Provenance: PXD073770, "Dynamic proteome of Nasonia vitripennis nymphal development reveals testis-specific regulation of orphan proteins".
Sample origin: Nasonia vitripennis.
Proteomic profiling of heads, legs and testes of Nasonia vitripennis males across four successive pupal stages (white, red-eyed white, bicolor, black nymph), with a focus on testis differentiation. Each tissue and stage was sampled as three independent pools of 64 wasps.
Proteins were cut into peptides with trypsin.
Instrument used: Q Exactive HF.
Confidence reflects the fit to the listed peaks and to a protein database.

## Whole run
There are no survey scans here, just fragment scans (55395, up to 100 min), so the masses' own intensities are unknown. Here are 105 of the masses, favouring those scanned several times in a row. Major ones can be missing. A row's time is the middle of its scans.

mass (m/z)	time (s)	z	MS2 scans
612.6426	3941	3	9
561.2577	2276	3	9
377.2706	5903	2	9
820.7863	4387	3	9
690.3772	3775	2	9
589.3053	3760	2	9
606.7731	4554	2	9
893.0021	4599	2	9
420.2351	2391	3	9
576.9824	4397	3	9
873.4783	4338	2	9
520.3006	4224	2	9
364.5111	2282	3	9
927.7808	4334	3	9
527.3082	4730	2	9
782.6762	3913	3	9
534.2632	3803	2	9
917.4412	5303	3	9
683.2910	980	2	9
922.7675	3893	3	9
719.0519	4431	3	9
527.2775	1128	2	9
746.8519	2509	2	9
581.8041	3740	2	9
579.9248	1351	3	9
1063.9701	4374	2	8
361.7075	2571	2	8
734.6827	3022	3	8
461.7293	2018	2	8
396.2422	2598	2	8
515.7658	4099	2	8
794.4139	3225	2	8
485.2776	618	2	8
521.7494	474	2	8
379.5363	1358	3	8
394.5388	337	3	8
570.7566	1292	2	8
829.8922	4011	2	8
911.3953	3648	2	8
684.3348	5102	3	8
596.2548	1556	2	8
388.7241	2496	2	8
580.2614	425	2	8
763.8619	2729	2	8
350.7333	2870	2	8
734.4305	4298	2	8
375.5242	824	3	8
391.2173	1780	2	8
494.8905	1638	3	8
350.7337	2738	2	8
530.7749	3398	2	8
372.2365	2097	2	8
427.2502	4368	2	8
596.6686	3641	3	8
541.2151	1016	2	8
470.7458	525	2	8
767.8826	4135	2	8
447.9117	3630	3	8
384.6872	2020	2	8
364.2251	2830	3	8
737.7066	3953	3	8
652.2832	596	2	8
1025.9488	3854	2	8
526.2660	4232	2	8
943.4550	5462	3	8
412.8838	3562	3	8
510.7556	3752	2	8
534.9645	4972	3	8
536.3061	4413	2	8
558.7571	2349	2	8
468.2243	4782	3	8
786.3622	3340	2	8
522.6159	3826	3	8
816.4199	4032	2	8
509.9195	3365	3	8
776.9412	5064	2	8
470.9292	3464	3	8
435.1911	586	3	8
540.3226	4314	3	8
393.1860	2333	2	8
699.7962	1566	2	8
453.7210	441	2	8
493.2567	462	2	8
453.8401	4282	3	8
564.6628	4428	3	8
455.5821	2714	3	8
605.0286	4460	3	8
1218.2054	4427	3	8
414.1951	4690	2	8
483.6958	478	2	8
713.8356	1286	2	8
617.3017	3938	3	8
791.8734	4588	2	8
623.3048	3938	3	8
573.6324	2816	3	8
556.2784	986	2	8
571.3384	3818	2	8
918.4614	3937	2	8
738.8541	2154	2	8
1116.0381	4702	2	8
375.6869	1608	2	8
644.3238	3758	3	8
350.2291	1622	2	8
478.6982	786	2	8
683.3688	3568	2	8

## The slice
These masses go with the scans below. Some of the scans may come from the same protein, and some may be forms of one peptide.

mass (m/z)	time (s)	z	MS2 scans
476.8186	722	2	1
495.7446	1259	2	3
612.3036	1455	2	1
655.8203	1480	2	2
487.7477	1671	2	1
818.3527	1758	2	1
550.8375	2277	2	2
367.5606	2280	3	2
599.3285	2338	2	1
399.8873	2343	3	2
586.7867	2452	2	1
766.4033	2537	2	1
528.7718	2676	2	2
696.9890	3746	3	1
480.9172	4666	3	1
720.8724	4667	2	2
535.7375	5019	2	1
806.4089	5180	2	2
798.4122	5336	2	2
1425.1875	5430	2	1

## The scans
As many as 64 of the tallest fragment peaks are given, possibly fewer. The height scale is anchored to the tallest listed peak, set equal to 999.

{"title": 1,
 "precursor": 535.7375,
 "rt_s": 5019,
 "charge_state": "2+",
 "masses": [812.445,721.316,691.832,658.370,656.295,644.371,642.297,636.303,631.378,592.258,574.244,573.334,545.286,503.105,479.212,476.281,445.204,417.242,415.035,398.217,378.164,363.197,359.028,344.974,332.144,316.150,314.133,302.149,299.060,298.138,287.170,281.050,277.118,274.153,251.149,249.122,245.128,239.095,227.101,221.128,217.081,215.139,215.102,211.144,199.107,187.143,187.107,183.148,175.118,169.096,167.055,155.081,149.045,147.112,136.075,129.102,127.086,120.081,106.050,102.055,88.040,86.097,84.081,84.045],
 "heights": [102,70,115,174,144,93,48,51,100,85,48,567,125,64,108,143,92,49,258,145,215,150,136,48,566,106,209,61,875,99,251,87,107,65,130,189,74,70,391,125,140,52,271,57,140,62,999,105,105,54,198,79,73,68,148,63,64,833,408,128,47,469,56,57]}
Likeliest peptide: DVTFEFPES
Reliability: 99%
Next best: none close
Ion assignments:
106.050: y1
332.144: y3
479.212: y4
215.102: b2
316.150: b3
592.258: b5
217.081: y2-H2O
314.133: y3-H2O
298.138: b3-H2O
445.204: b4-H2O
574.244: b5-H2O
721.316: b6-H2O
88.040: a1
187.107: a2
378.164: int TFE
84.045: E-H2O immonium
102.055: E immonium
120.081: F immonium

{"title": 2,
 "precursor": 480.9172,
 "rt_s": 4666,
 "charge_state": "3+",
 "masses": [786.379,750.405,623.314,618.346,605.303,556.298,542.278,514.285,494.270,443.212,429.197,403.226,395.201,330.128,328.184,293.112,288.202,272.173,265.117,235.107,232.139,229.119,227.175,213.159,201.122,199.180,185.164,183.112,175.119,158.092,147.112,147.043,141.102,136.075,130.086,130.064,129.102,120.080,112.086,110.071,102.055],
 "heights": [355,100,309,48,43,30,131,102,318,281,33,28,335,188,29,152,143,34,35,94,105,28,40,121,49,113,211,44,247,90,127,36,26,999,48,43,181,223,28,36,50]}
Likeliest peptide: LVDDVIYEVYGR
Reliability: 99%
Next best: none close
Ion assignments:
175.119: y1
232.139: y2
395.201: y3
494.270: y4
623.314: y5
786.379: y6
213.159: b2
328.184: b3
443.212: b4
542.278: b5
158.092: y1-NH3
605.303: y5-H2O
185.164: a2
514.285: a5
201.122: int EV-CO
229.119: int EV
265.117: int YE-CO
293.112: int YE
330.128: int VDD
429.197: int VDDV
102.055: E immonium
112.086: R-NH3 immonium
136.075: Y immonium

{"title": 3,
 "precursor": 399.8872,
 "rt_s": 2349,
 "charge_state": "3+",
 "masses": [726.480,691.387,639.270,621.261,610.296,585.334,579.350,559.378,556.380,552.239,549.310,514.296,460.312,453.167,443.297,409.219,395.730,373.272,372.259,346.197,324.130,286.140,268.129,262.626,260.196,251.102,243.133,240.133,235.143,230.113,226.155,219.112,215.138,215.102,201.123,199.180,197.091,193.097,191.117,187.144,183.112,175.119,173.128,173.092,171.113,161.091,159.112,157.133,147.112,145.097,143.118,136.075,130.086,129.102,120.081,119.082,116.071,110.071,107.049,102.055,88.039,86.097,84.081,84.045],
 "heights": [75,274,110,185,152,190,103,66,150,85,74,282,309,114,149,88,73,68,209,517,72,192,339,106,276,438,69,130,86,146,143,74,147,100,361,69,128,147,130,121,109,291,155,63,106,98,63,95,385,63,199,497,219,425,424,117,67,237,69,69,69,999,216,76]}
Likeliest peptide: ADHEVSVSILK
Reliability: 99%
Next best: none close
Ion assignments:
147.112: y1
260.196: y2
187.144: y3^2
460.312: y4
559.378: y5
324.130: b3
453.167: b4
552.239: b5
639.270: b6
129.102: y1-H2O
130.086: y1-NH3
621.261: b6-H2O
84.045: E-H2O immonium
84.081: K-NH3 immonium
86.097: L/I immonium
88.039: D immonium
102.055: E immonium
110.071: H immonium

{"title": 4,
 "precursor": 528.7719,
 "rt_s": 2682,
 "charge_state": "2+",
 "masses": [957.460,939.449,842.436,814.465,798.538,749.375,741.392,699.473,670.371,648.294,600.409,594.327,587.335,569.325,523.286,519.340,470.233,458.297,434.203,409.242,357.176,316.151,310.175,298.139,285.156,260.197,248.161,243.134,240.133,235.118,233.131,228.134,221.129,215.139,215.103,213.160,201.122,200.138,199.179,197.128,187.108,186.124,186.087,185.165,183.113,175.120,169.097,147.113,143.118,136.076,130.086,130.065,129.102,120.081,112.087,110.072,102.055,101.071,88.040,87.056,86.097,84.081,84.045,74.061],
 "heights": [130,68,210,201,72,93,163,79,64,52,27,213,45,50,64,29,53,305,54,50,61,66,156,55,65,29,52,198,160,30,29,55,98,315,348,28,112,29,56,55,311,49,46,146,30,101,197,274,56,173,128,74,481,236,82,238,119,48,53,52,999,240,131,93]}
Likeliest peptide: VDTFANVYK
Reliability: 99%
Next best: none close
Ion assignments:
147.113: y1
310.175: y2
409.242: y3
523.286: y4
594.327: y5
741.392: y6
842.436: y7
957.460: y8
215.103: b2
316.151: b3
648.294: b6
129.102: y1-H2O
130.086: y1-NH3
939.449: y8-H2O
470.233: y8-H2O^2
298.139: b3-H2O
187.108: a2
285.156: int ANV
434.203: int TFAN
74.061: T immonium
84.081: K-NH3 immonium
87.056: N immonium
88.040: D immonium
120.081: F immonium
136.076: Y immonium

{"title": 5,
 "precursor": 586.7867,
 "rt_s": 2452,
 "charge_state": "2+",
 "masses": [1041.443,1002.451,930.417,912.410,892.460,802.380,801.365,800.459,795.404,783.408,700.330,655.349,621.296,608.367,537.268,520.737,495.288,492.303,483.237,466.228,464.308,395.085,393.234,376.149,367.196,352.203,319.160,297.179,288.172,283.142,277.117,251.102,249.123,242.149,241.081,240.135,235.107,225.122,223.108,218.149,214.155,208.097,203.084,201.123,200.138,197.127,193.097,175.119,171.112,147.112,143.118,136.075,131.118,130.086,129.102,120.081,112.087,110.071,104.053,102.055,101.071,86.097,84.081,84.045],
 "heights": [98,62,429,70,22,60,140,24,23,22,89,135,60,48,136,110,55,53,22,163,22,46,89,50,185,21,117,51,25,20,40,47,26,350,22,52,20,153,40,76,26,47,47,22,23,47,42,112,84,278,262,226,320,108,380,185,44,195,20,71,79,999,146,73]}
Likeliest peptide: LQETYAFGDK selected as M+1
Reliability: 99%
Next best: none close
Ion assignments:
147.112: y1
319.160: y3
466.228: y4
537.268: y5
700.330: y6
930.417: y8
242.149: b2
129.102: y1-H2O
130.086: y1-NH3
912.410: y8-H2O
1041.443: y9-NH3
520.737: y9-H2O^2
225.122: b2-NH3
214.155: a2
235.107: int YA
84.045: E-H2O immonium
84.081: K-NH3 immonium
86.097: L/I immonium
101.071: Q immonium
102.055: E immonium
120.081: F immonium
136.075: Y immonium

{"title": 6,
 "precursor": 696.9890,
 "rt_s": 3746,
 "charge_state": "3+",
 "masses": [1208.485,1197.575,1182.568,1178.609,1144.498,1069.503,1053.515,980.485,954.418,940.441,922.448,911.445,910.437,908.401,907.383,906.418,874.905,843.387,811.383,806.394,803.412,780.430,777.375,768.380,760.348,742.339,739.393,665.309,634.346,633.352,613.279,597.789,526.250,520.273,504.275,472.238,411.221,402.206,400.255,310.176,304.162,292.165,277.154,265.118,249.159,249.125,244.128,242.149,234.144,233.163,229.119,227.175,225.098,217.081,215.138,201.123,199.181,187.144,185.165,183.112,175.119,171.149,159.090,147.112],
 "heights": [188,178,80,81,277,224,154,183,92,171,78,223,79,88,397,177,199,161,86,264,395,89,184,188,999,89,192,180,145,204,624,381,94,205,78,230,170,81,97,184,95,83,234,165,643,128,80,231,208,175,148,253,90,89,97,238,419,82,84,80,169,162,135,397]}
Likeliest peptide: IYKDIFTGDEM(ox)FSDTYK
Reliability: 99%
Next best: none close
Ion assignments:
147.112: y1
310.176: y2
411.221: y3
526.250: y4
613.279: y5
760.348: y6
907.383: y7
1208.485: y10
277.154: b2
520.273: b4
633.352: b5
780.430: b6
1053.515: b9
1182.568: b10
665.309: b11^2
292.165: y2-H2O
742.339: y6-H2O
843.387: y7-CH4SO
249.159: a2

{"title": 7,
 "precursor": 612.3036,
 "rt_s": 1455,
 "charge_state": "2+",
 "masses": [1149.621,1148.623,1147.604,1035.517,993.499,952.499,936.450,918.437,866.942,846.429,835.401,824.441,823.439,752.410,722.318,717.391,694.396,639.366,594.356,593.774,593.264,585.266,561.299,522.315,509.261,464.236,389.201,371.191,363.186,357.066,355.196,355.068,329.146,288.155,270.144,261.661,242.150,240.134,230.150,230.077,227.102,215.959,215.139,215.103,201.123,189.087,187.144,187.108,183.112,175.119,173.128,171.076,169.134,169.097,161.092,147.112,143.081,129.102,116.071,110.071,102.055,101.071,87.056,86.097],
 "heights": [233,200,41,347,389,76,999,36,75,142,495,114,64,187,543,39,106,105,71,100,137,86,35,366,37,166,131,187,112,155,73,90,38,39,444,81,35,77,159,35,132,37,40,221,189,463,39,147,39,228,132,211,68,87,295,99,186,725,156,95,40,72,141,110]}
Likeliest peptide: STVTIEETSEK
Reliability: 99%
Next best: none close
Ion assignments:
147.112: y1
363.186: y3
464.236: y4
722.318: y6
835.401: y7
936.450: y8
1035.517: y9
189.087: b2
288.155: b3
389.201: b4
129.102: y1-H2O
918.437: y8-H2O
509.261: y9-H2O^2
171.076: b2-H2O
270.144: b3-H2O
371.191: b4-H2O
161.092: a2
173.128: int TV-CO
183.112: int TV-H2O
187.144: int TI-CO
201.123: int TV
215.139: int TI
86.097: L/I immonium
102.055: E immonium

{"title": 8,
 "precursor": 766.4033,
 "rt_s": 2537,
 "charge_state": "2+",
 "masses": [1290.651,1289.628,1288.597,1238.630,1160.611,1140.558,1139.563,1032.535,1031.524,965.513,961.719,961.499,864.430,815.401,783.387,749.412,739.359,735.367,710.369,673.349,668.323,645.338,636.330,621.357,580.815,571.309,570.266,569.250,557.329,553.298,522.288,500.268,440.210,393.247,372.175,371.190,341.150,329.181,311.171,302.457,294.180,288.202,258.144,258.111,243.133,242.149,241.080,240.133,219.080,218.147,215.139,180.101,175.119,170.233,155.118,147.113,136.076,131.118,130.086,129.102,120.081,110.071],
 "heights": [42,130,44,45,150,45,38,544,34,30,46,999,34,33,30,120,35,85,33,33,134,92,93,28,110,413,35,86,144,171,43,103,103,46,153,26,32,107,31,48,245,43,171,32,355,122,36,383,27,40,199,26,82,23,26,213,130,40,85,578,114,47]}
Likeliest peptide: LEEKAPDQVEVFK
Reliability: 99%
Next best: none close
Ion assignments:
147.113: y1
294.180: y2
393.247: y3
522.288: y4
621.357: y5
749.412: y6
864.430: y7
961.499: y8
1032.535: y9
1160.611: y10
580.815: y10^2
645.338: y11^2
243.133: b2
372.175: b3
500.268: b4
571.309: b5
783.387: b7
1139.563: b10
1238.630: b11
129.102: y1-H2O
130.086: y1-NH3
636.330: y11-H2O^2
553.298: b5-H2O
215.139: a2
240.133: int EK-H2O
258.144: int EK
311.171: int EKA-H2O
329.181: int EKA
440.210: int PDQV
569.250: int PDQVE
668.323: int PDQVEV
120.081: F immonium
1140.558: b10+i

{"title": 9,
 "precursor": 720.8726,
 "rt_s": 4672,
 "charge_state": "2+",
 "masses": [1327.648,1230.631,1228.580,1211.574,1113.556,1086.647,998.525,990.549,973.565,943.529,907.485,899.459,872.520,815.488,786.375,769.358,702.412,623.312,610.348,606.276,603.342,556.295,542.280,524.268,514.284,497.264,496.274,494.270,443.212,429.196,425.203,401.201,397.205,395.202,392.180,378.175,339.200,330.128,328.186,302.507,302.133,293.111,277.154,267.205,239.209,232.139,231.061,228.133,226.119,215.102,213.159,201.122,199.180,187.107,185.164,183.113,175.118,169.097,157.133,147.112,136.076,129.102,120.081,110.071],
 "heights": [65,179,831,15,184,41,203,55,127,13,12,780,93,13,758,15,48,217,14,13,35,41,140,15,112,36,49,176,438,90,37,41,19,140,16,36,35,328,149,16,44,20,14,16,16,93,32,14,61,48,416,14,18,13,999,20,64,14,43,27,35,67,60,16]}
Same neutral mass as scan 2, in a different charge state and at about the same time. The peaks in common include scan 2's b4, b5, y1, y2, y3, y4, y5 and y6.
Likeliest peptide: LVDDVIYEVYGR
Reliability: 99%
Next best: none close
Ion assignments:
175.118: y1
232.139: y2
395.202: y3
494.270: y4
623.312: y5
786.375: y6
899.459: y7
998.525: y8
1113.556: y9
1228.580: y10
1327.648: y11
213.159: b2
328.186: b3
443.212: b4
542.280: b5
378.175: y3-NH3
606.276: y10-NH3^2
425.203: b4-H2O
524.268: b5-H2O
185.164: a2
514.284: a5
187.107: int VD-CO
215.102: int VD
231.061: int DD
277.154: int IY
293.111: int YE
330.128: int VDD
392.180: int YEV
429.196: int VDDV
136.076: Y immonium

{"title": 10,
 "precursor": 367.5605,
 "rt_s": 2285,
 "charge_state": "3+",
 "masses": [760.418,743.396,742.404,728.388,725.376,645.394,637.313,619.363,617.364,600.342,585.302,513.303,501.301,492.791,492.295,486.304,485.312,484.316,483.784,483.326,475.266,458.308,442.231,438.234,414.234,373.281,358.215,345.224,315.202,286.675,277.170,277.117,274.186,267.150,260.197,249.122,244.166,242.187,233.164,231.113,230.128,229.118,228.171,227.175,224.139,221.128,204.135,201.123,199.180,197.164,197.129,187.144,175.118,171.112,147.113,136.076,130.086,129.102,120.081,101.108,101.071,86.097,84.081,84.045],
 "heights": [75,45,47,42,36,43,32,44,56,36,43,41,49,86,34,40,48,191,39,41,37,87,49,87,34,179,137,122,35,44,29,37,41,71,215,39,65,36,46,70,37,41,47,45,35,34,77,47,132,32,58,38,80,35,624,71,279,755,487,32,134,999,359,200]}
Likeliest peptide: VKLDGSQLIK
Reliability: 99%
Next best: none close
Ion assignments:
147.113: y1
260.197: y2
373.281: y3
187.144: y3^2
645.394: y6
760.418: y7
501.301: y9^2
228.171: b2
513.303: b5
728.388: b7
129.102: y1-H2O
130.086: y1-NH3
242.187: y2-H2O
483.326: y4-H2O
484.316: y4-NH3
742.404: y7-H2O
743.396: y7-NH3
492.295: y9-H2O^2
492.791: y9-NH3^2
485.312: a5
199.180: int LI-CO
201.123: int LD-CO
227.175: int LI
229.118: int LD
414.234: int KLDG
84.045: Q-NH3 immonium
84.081: K-NH3 immonium
86.097: L/I immonium
101.071: Q immonium
101.108: K immonium

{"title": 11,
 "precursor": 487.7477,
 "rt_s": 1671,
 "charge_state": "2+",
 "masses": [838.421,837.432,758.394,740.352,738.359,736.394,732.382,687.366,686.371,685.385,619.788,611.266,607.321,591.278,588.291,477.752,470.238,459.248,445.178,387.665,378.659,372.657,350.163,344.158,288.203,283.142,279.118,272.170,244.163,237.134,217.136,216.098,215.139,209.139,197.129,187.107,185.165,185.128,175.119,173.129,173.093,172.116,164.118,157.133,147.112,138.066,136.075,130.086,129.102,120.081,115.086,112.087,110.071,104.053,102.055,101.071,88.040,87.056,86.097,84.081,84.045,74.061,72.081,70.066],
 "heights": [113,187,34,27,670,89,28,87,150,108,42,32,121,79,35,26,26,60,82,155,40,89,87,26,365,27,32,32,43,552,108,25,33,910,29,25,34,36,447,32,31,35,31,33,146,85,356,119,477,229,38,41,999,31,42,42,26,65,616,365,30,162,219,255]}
Likeliest peptide: HVMFVGER
Reliability: 98%
Next best: none close
Ion assignments:
175.119: y1
607.321: y5
738.359: y6
837.432: y7
237.134: b2
344.158: y3-NH3
350.163: b3-H2O
209.139: a2
279.118: int MF
72.081: V immonium
84.045: E-H2O immonium
102.055: E immonium
104.053: M immonium
110.071: H immonium
112.087: R-NH3 immonium
120.081: F immonium

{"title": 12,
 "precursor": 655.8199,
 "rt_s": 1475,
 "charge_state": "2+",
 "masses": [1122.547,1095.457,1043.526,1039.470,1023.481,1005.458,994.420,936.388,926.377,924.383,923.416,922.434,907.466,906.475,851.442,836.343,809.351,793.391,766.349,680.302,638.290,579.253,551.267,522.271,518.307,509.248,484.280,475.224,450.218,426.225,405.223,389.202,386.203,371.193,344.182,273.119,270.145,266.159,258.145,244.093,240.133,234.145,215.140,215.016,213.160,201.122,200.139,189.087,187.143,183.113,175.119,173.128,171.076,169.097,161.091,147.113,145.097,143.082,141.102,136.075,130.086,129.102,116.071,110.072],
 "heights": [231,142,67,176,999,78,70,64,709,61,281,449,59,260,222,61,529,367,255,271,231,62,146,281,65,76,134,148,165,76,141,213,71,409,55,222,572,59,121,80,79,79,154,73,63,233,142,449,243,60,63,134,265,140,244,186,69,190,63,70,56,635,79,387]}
Compared with scan 7, this peptide measures about 87.03 Da heavier. The peaks in common include that scan's b2 and b4. Moved by the same mass: that scan's y1 to 234.145 (y2 here), y3 to 450.218 (y4 here), y4 to 551.267 (y5 here), y6 to 809.351 (y7 here), y7 to 922.434 (y8 here).
Likeliest peptide: STVTIEETSEKS
Reliability: 99%
Next best: none close
Ion assignments:
234.145: y2
450.218: y4
551.267: y5
680.302: y6
809.351: y7
922.434: y8
1023.481: y9
1122.547: y10
189.087: b2
389.202: b4
171.076: b2-H2O
270.145: b3-H2O
371.193: b4-H2O
484.280: b5-H2O
161.091: a2
173.128: int TV-CO
183.113: int TV-H2O
187.143: int TI-CO
201.122: int TV
215.140: int TI
240.133: int EK-H2O
258.145: int EK
344.182: int TIE

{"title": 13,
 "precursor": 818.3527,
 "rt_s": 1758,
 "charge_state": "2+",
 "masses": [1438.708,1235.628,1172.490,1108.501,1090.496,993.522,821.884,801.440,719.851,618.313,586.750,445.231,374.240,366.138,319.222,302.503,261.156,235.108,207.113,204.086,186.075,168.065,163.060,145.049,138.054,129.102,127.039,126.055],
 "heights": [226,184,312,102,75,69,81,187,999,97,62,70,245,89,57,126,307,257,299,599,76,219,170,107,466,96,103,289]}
Likeliest peptide: FSEDGAYC(cam)ITSGSNK
Reliability: 60%
Next best: none close
Ion assignments:
261.156: y2
235.108: b2
129.102: y1-H2O
207.113: a2

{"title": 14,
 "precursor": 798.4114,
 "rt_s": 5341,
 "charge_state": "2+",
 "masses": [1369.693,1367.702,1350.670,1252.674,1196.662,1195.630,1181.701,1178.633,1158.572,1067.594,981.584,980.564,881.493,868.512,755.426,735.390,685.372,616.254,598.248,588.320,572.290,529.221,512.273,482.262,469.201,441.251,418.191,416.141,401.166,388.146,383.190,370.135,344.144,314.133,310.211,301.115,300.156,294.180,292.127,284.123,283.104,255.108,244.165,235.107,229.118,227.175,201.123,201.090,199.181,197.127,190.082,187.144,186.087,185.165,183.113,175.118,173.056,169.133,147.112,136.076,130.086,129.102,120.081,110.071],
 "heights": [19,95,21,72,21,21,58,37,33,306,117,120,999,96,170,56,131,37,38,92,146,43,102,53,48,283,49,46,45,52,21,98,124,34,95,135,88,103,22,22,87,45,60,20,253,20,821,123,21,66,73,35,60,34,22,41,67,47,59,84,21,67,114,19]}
Likeliest peptide: DIDGQSVPVLMFFK
Reliability: 99%
Next best: none close
Ion assignments:
147.112: y1
294.180: y2
441.251: y3
572.290: y4
685.372: y5
881.493: y7
980.564: y8
1067.594: y9
1252.674: y11
1367.702: y12
229.118: b2
344.144: b3
401.166: b4
529.221: b5
616.254: b6
129.102: y1-H2O
130.086: y1-NH3
1178.633: y10-NH3
1350.670: y12-NH3
598.248: b6-H2O
201.123: a2
169.133: int VP-CO
173.056: int DG
186.087: int GQ
197.127: int VP
301.115: int DGQ
310.211: int PVL
388.146: int DGQS
588.320: int PVLMF
735.390: int PVLMFF
120.081: F immonium

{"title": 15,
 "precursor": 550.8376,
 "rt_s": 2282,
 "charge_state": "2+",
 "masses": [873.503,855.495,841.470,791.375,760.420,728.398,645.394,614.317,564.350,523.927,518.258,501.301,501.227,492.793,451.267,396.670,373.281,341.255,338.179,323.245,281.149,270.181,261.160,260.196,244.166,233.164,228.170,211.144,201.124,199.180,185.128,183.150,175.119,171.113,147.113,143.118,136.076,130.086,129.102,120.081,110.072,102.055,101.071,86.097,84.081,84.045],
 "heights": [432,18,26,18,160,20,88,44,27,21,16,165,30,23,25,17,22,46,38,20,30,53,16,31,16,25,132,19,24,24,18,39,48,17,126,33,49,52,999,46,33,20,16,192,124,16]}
The same neutral mass as scan 10, at another charge and at about the same time. Shared peaks include that scan's b2, b7, y1, y2, y3, y6, y7 and y9^2.
Likeliest peptide: VKLDGSQLIK
Reliability: 99%
Next best: none close
Ion assignments:
147.113: y1
260.196: y2
373.281: y3
645.394: y6
760.420: y7
873.503: y8
501.301: y9^2
228.170: b2
341.255: b3
728.398: b7
841.470: b8
129.102: y1-H2O
130.086: y1-NH3
855.495: y8-H2O
492.793: y9-NH3^2
211.144: b2-NH3
323.245: b3-H2O
84.045: Q-NH3 immonium
84.081: K-NH3 immonium
86.097: L/I immonium
101.071: Q immonium

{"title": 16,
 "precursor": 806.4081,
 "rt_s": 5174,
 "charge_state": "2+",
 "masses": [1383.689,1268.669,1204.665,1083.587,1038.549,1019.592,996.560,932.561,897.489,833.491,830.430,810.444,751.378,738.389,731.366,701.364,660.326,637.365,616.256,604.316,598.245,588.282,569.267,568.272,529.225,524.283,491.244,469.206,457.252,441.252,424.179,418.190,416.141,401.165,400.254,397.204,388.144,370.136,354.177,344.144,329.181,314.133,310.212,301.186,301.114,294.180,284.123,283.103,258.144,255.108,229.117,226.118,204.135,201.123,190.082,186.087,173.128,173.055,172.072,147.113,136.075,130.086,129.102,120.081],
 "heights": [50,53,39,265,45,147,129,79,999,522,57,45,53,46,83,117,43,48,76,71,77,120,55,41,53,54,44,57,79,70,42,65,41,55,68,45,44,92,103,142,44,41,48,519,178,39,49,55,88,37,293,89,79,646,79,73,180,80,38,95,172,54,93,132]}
Against scan 14, this peptide measures about 15.99 Da heavier. Shared peaks include scan 14's b2, b3, b4, b5, b6, y1, y2 and y3. Shifted by that mass: that scan's y4 to 588.282, y5 to 701.364, y7 to 897.489, y8 to 996.560, y9 to 1083.587.
Likeliest peptide: DIDGQSVPVLM(ox)FFK
Reliability: 99%
Next best: none close
Ion assignments:
147.113: y1
294.180: y2
441.252: y3
588.282: y4
701.364: y5
897.489: y7
996.560: y8
1083.587: y9
1268.669: y11
1383.689: y12
229.117: b2
344.144: b3
401.165: b4
529.225: b5
616.256: b6
129.102: y1-H2O
130.086: y1-NH3
524.283: y4-CH4SO
637.365: y5-CH4SO
833.491: y7-CH4SO
932.561: y8-CH4SO
1019.592: y9-CH4SO
1204.665: y11-CH4SO
598.245: b6-H2O
201.123: a2
173.055: int DG
186.087: int GQ
301.114: int DGQ
310.212: int PVL
388.144: int DGQS
604.316: int PVLM(ox)F
751.378: int PVLM(ox)FF
120.081: F immonium

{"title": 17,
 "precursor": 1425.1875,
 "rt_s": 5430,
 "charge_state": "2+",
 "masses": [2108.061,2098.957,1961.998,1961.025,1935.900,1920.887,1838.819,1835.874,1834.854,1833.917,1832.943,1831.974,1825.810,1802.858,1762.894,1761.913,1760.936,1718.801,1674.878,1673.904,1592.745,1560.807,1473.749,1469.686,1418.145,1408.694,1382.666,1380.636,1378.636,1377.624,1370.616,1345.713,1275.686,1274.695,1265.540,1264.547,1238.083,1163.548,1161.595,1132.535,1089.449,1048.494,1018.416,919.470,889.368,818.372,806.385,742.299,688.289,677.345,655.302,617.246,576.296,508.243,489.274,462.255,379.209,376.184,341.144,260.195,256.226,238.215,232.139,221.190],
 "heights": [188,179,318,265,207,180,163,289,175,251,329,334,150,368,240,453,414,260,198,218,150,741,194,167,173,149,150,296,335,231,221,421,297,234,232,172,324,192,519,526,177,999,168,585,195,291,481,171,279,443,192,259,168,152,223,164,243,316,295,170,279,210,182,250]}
Likeliest peptide: SGGAEPDQFEASISQALLELETNSDLK
Reliability: 99%
Next best: none close
Ion assignments:
260.195: y2
462.255: y4
576.296: y5
677.345: y6
806.385: y7
919.470: y8
1161.595: y10
1274.695: y11
1345.713: y12
1560.807: y14
1673.904: y15
1760.936: y16
1831.974: y17
1961.025: y18
2108.061: y19
742.299: b8
889.368: b9
1018.416: b10
1089.449: b11
341.144: int PDQ
688.289: int PDQFEA

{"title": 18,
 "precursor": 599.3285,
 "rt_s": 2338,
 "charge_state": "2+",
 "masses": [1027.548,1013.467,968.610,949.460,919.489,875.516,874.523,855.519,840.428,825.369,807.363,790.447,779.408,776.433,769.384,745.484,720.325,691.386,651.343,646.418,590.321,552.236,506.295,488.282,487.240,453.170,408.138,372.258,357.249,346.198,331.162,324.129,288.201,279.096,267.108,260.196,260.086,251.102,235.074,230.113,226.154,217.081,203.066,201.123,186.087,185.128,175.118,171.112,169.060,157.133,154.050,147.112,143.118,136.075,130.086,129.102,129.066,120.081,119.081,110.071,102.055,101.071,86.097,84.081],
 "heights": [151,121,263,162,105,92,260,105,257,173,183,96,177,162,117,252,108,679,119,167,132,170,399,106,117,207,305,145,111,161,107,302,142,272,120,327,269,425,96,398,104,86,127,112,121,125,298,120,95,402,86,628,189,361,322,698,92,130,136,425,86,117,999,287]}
The same neutral mass as scan 3, in a different charge state and at about the same time. The peaks in common include that scan's b3, b4, b5, y1 and y2.
Likeliest peptide: ADHEVSVSILK
Reliability: 99%
Next best: none close
Ion assignments:
147.112: y1
260.196: y2
646.418: y6
745.484: y7
874.523: y8
506.295: y9^2
324.129: b3
453.170: b4
552.236: b5
825.369: b8
129.102: y1-H2O
130.086: y1-NH3
169.060: b2-H2O
720.325: b7-H2O
807.363: b8-H2O
590.321: precursor-H2O^2
84.081: K-NH3 immonium
86.097: L/I immonium
102.055: E immonium
110.071: H immonium

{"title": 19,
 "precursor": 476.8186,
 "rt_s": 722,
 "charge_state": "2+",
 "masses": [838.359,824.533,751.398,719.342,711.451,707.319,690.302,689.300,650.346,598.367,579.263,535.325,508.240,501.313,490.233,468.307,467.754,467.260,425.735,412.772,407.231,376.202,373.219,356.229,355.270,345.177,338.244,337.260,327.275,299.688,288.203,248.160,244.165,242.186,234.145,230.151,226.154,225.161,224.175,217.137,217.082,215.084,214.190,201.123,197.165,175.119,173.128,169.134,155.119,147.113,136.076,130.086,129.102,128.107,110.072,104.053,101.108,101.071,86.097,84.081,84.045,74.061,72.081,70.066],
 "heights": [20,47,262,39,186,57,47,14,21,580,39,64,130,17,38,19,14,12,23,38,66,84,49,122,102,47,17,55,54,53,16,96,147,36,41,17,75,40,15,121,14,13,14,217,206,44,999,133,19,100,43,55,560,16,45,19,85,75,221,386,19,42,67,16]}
Likeliest peptide: KILPKPTR
Reliability: 99%
Next best: none close
Ion assignments:
175.119: y1
373.219: y3
501.313: y4
598.367: y5
299.688: y5^2
711.451: y6
356.229: y6^2
824.533: y7
412.772: y7^2
242.186: b2
355.270: b3
224.175: b2-H2O
225.161: b2-NH3
337.260: b3-H2O
338.244: b3-NH3
101.108: a1
214.190: a2
327.275: a3
468.307: precursor-NH3^2
70.066: P immonium
74.061: T immonium
84.081: K-NH3 immonium
86.097: L/I immonium
Looks chimeric with: TVTDKYPK/2 at m/z 476.26, with y1 147.113, b2 201.123, y2 244.165, y3 407.231, y4 535.325, y5 650.346, y6 751.398

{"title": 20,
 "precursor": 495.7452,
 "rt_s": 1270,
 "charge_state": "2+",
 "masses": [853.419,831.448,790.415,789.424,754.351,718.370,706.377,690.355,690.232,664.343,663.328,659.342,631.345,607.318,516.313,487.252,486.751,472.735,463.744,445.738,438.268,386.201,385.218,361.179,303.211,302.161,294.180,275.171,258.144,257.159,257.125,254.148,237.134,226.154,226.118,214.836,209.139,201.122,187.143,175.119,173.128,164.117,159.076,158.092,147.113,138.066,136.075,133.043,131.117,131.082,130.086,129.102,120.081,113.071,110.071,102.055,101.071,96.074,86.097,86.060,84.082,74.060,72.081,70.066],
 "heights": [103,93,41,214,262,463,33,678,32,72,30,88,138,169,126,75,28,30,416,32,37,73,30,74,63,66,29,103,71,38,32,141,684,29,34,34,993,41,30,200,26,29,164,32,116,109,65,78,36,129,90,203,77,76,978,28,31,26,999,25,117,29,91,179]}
Compared with scan 11, this peptide measures about 16.00 Da heavier. Shared peaks include scan 11's b2, y1 and y5. Moved by the same mass: scan 11's y6 to 754.351, y7 to 853.419.
Likeliest peptide: HVM(ox)FVGER
Reliability: 99%
Next best: none close
Ion assignments:
175.119: y1
361.179: y3
607.318: y5
754.351: y6
853.419: y7
237.134: b2
158.092: y1-NH3
690.355: y6-CH4SO
789.424: y7-CH4SO
209.139: a2
463.744: precursor-CH4SO^2
72.081: V immonium
102.055: E immonium
110.071: H immonium
120.081: F immonium

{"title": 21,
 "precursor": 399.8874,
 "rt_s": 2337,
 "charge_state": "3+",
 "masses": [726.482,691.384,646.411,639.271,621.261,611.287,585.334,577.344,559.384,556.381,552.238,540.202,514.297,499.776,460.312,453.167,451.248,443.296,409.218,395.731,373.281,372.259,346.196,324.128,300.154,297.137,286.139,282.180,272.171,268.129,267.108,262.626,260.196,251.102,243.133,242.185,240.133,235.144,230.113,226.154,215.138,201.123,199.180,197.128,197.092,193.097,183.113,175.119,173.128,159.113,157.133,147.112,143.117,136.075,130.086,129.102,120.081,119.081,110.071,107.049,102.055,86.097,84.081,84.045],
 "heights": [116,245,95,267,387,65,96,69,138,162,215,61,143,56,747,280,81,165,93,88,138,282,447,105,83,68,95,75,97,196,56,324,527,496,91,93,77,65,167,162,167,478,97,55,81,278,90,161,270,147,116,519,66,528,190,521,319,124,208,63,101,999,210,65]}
The same precursor as scan 3 and at about the same time. The peaks in common include that scan's b3, b4, b5, b6, y1, y2, y4 and y5.
Likeliest peptide: ADHEVSVSILK
Reliability: 99%
Next best: none close
Ion assignments:
147.112: y1
260.196: y2
373.281: y3
460.312: y4
559.384: y5
646.411: y6
324.128: b3
453.167: b4
552.238: b5
639.271: b6
129.102: y1-H2O
130.086: y1-NH3
242.185: y2-H2O
621.261: b6-H2O
84.045: E-H2O immonium
84.081: K-NH3 immonium
86.097: L/I immonium
102.055: E immonium
110.071: H immonium

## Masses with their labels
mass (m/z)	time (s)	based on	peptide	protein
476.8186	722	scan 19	KILPKPTR	40S ribosomal protein S7 (A0A7M7QMA7)
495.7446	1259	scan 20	HVM(ox)FVGER	40S ribosomal protein S7 (A0A7M7QMA7)
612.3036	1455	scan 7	STVTIEETSEK	Translocator protein (A0A7M7G991)
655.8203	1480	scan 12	STVTIEETSEKS	Translocator protein (A0A7M7G991)
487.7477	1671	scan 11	HVMFVGER	40S ribosomal protein S7 (A0A7M7QMA7)
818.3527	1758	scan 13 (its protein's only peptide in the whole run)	FSEDGAYC(cam)ITSGSNK (uncertain)	WD repeat domain-containing protein 83 (A0A7M7IU69), if the peptide is right (rests on one peptide)
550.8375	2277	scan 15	VKLDGSQLIK	40S ribosomal protein S7 (A0A7M7QMA7)
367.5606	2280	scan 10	VKLDGSQLIK	40S ribosomal protein S7 (A0A7M7QMA7)
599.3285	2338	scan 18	ADHEVSVSILK	Sex-regulated protein janus-A (A0A7M7HBV4)
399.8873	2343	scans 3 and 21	ADHEVSVSILK	Sex-regulated protein janus-A (A0A7M7HBV4)
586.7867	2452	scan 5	LQETYAFGDK selected as M+1	Translationally-controlled tumor protein homolog (A0A7M7H9E7)
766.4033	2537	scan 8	LEEKAPDQVEVFK	Translationally-controlled tumor protein homolog (A0A7M7H9E7)
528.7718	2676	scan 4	VDTFANVYK	40S ribosomal protein S7 (A0A7M7QMA7)
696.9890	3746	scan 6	IYKDIFTGDEM(ox)FSDTYK	Translationally-controlled tumor protein homolog (A0A7M7H9E7)
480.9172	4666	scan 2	LVDDVIYEVYGR	Translationally-controlled tumor protein homolog (A0A7M7H9E7)
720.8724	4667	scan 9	LVDDVIYEVYGR	Translationally-controlled tumor protein homolog (A0A7M7H9E7)
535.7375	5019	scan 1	DVTFEFPES	40S ribosomal protein S7 (A0A7M7QMA7)
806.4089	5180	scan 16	DIDGQSVPVLM(ox)FFK	Translationally-controlled tumor protein homolog (A0A7M7H9E7)
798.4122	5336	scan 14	DIDGQSVPVLMFFK	Translationally-controlled tumor protein homolog (A0A7M7H9E7)
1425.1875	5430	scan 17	SGGAEPDQFEASISQALLELETNSDLK	40S ribosomal protein S7 (A0A7M7QMA7)

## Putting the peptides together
- Scans 1, 4, 10, 11, 15, 17, 19 and 20: 6 peptides of 40S ribosomal protein S7 (100114772, A0A7M7QMA7). These scans cover residues 12-38, 91-106, 146-155, 170-178 and 184-192 of its 194 residues.
- Scans 2, 5, 6, 8, 9, 14 and 16: 5 peptides of Translationally-controlled tumor protein homolog (100118434, A0A7M7H9E7). These scans cover residues 3-19, 22-33, 74-83, 101-113 and 151-164 of its 172 residues.
- Scans 7 and 12: 2 peptides of Translocator protein (100120467, A0A7M7G991). These scans cover residues 163-174 of its 175 residues.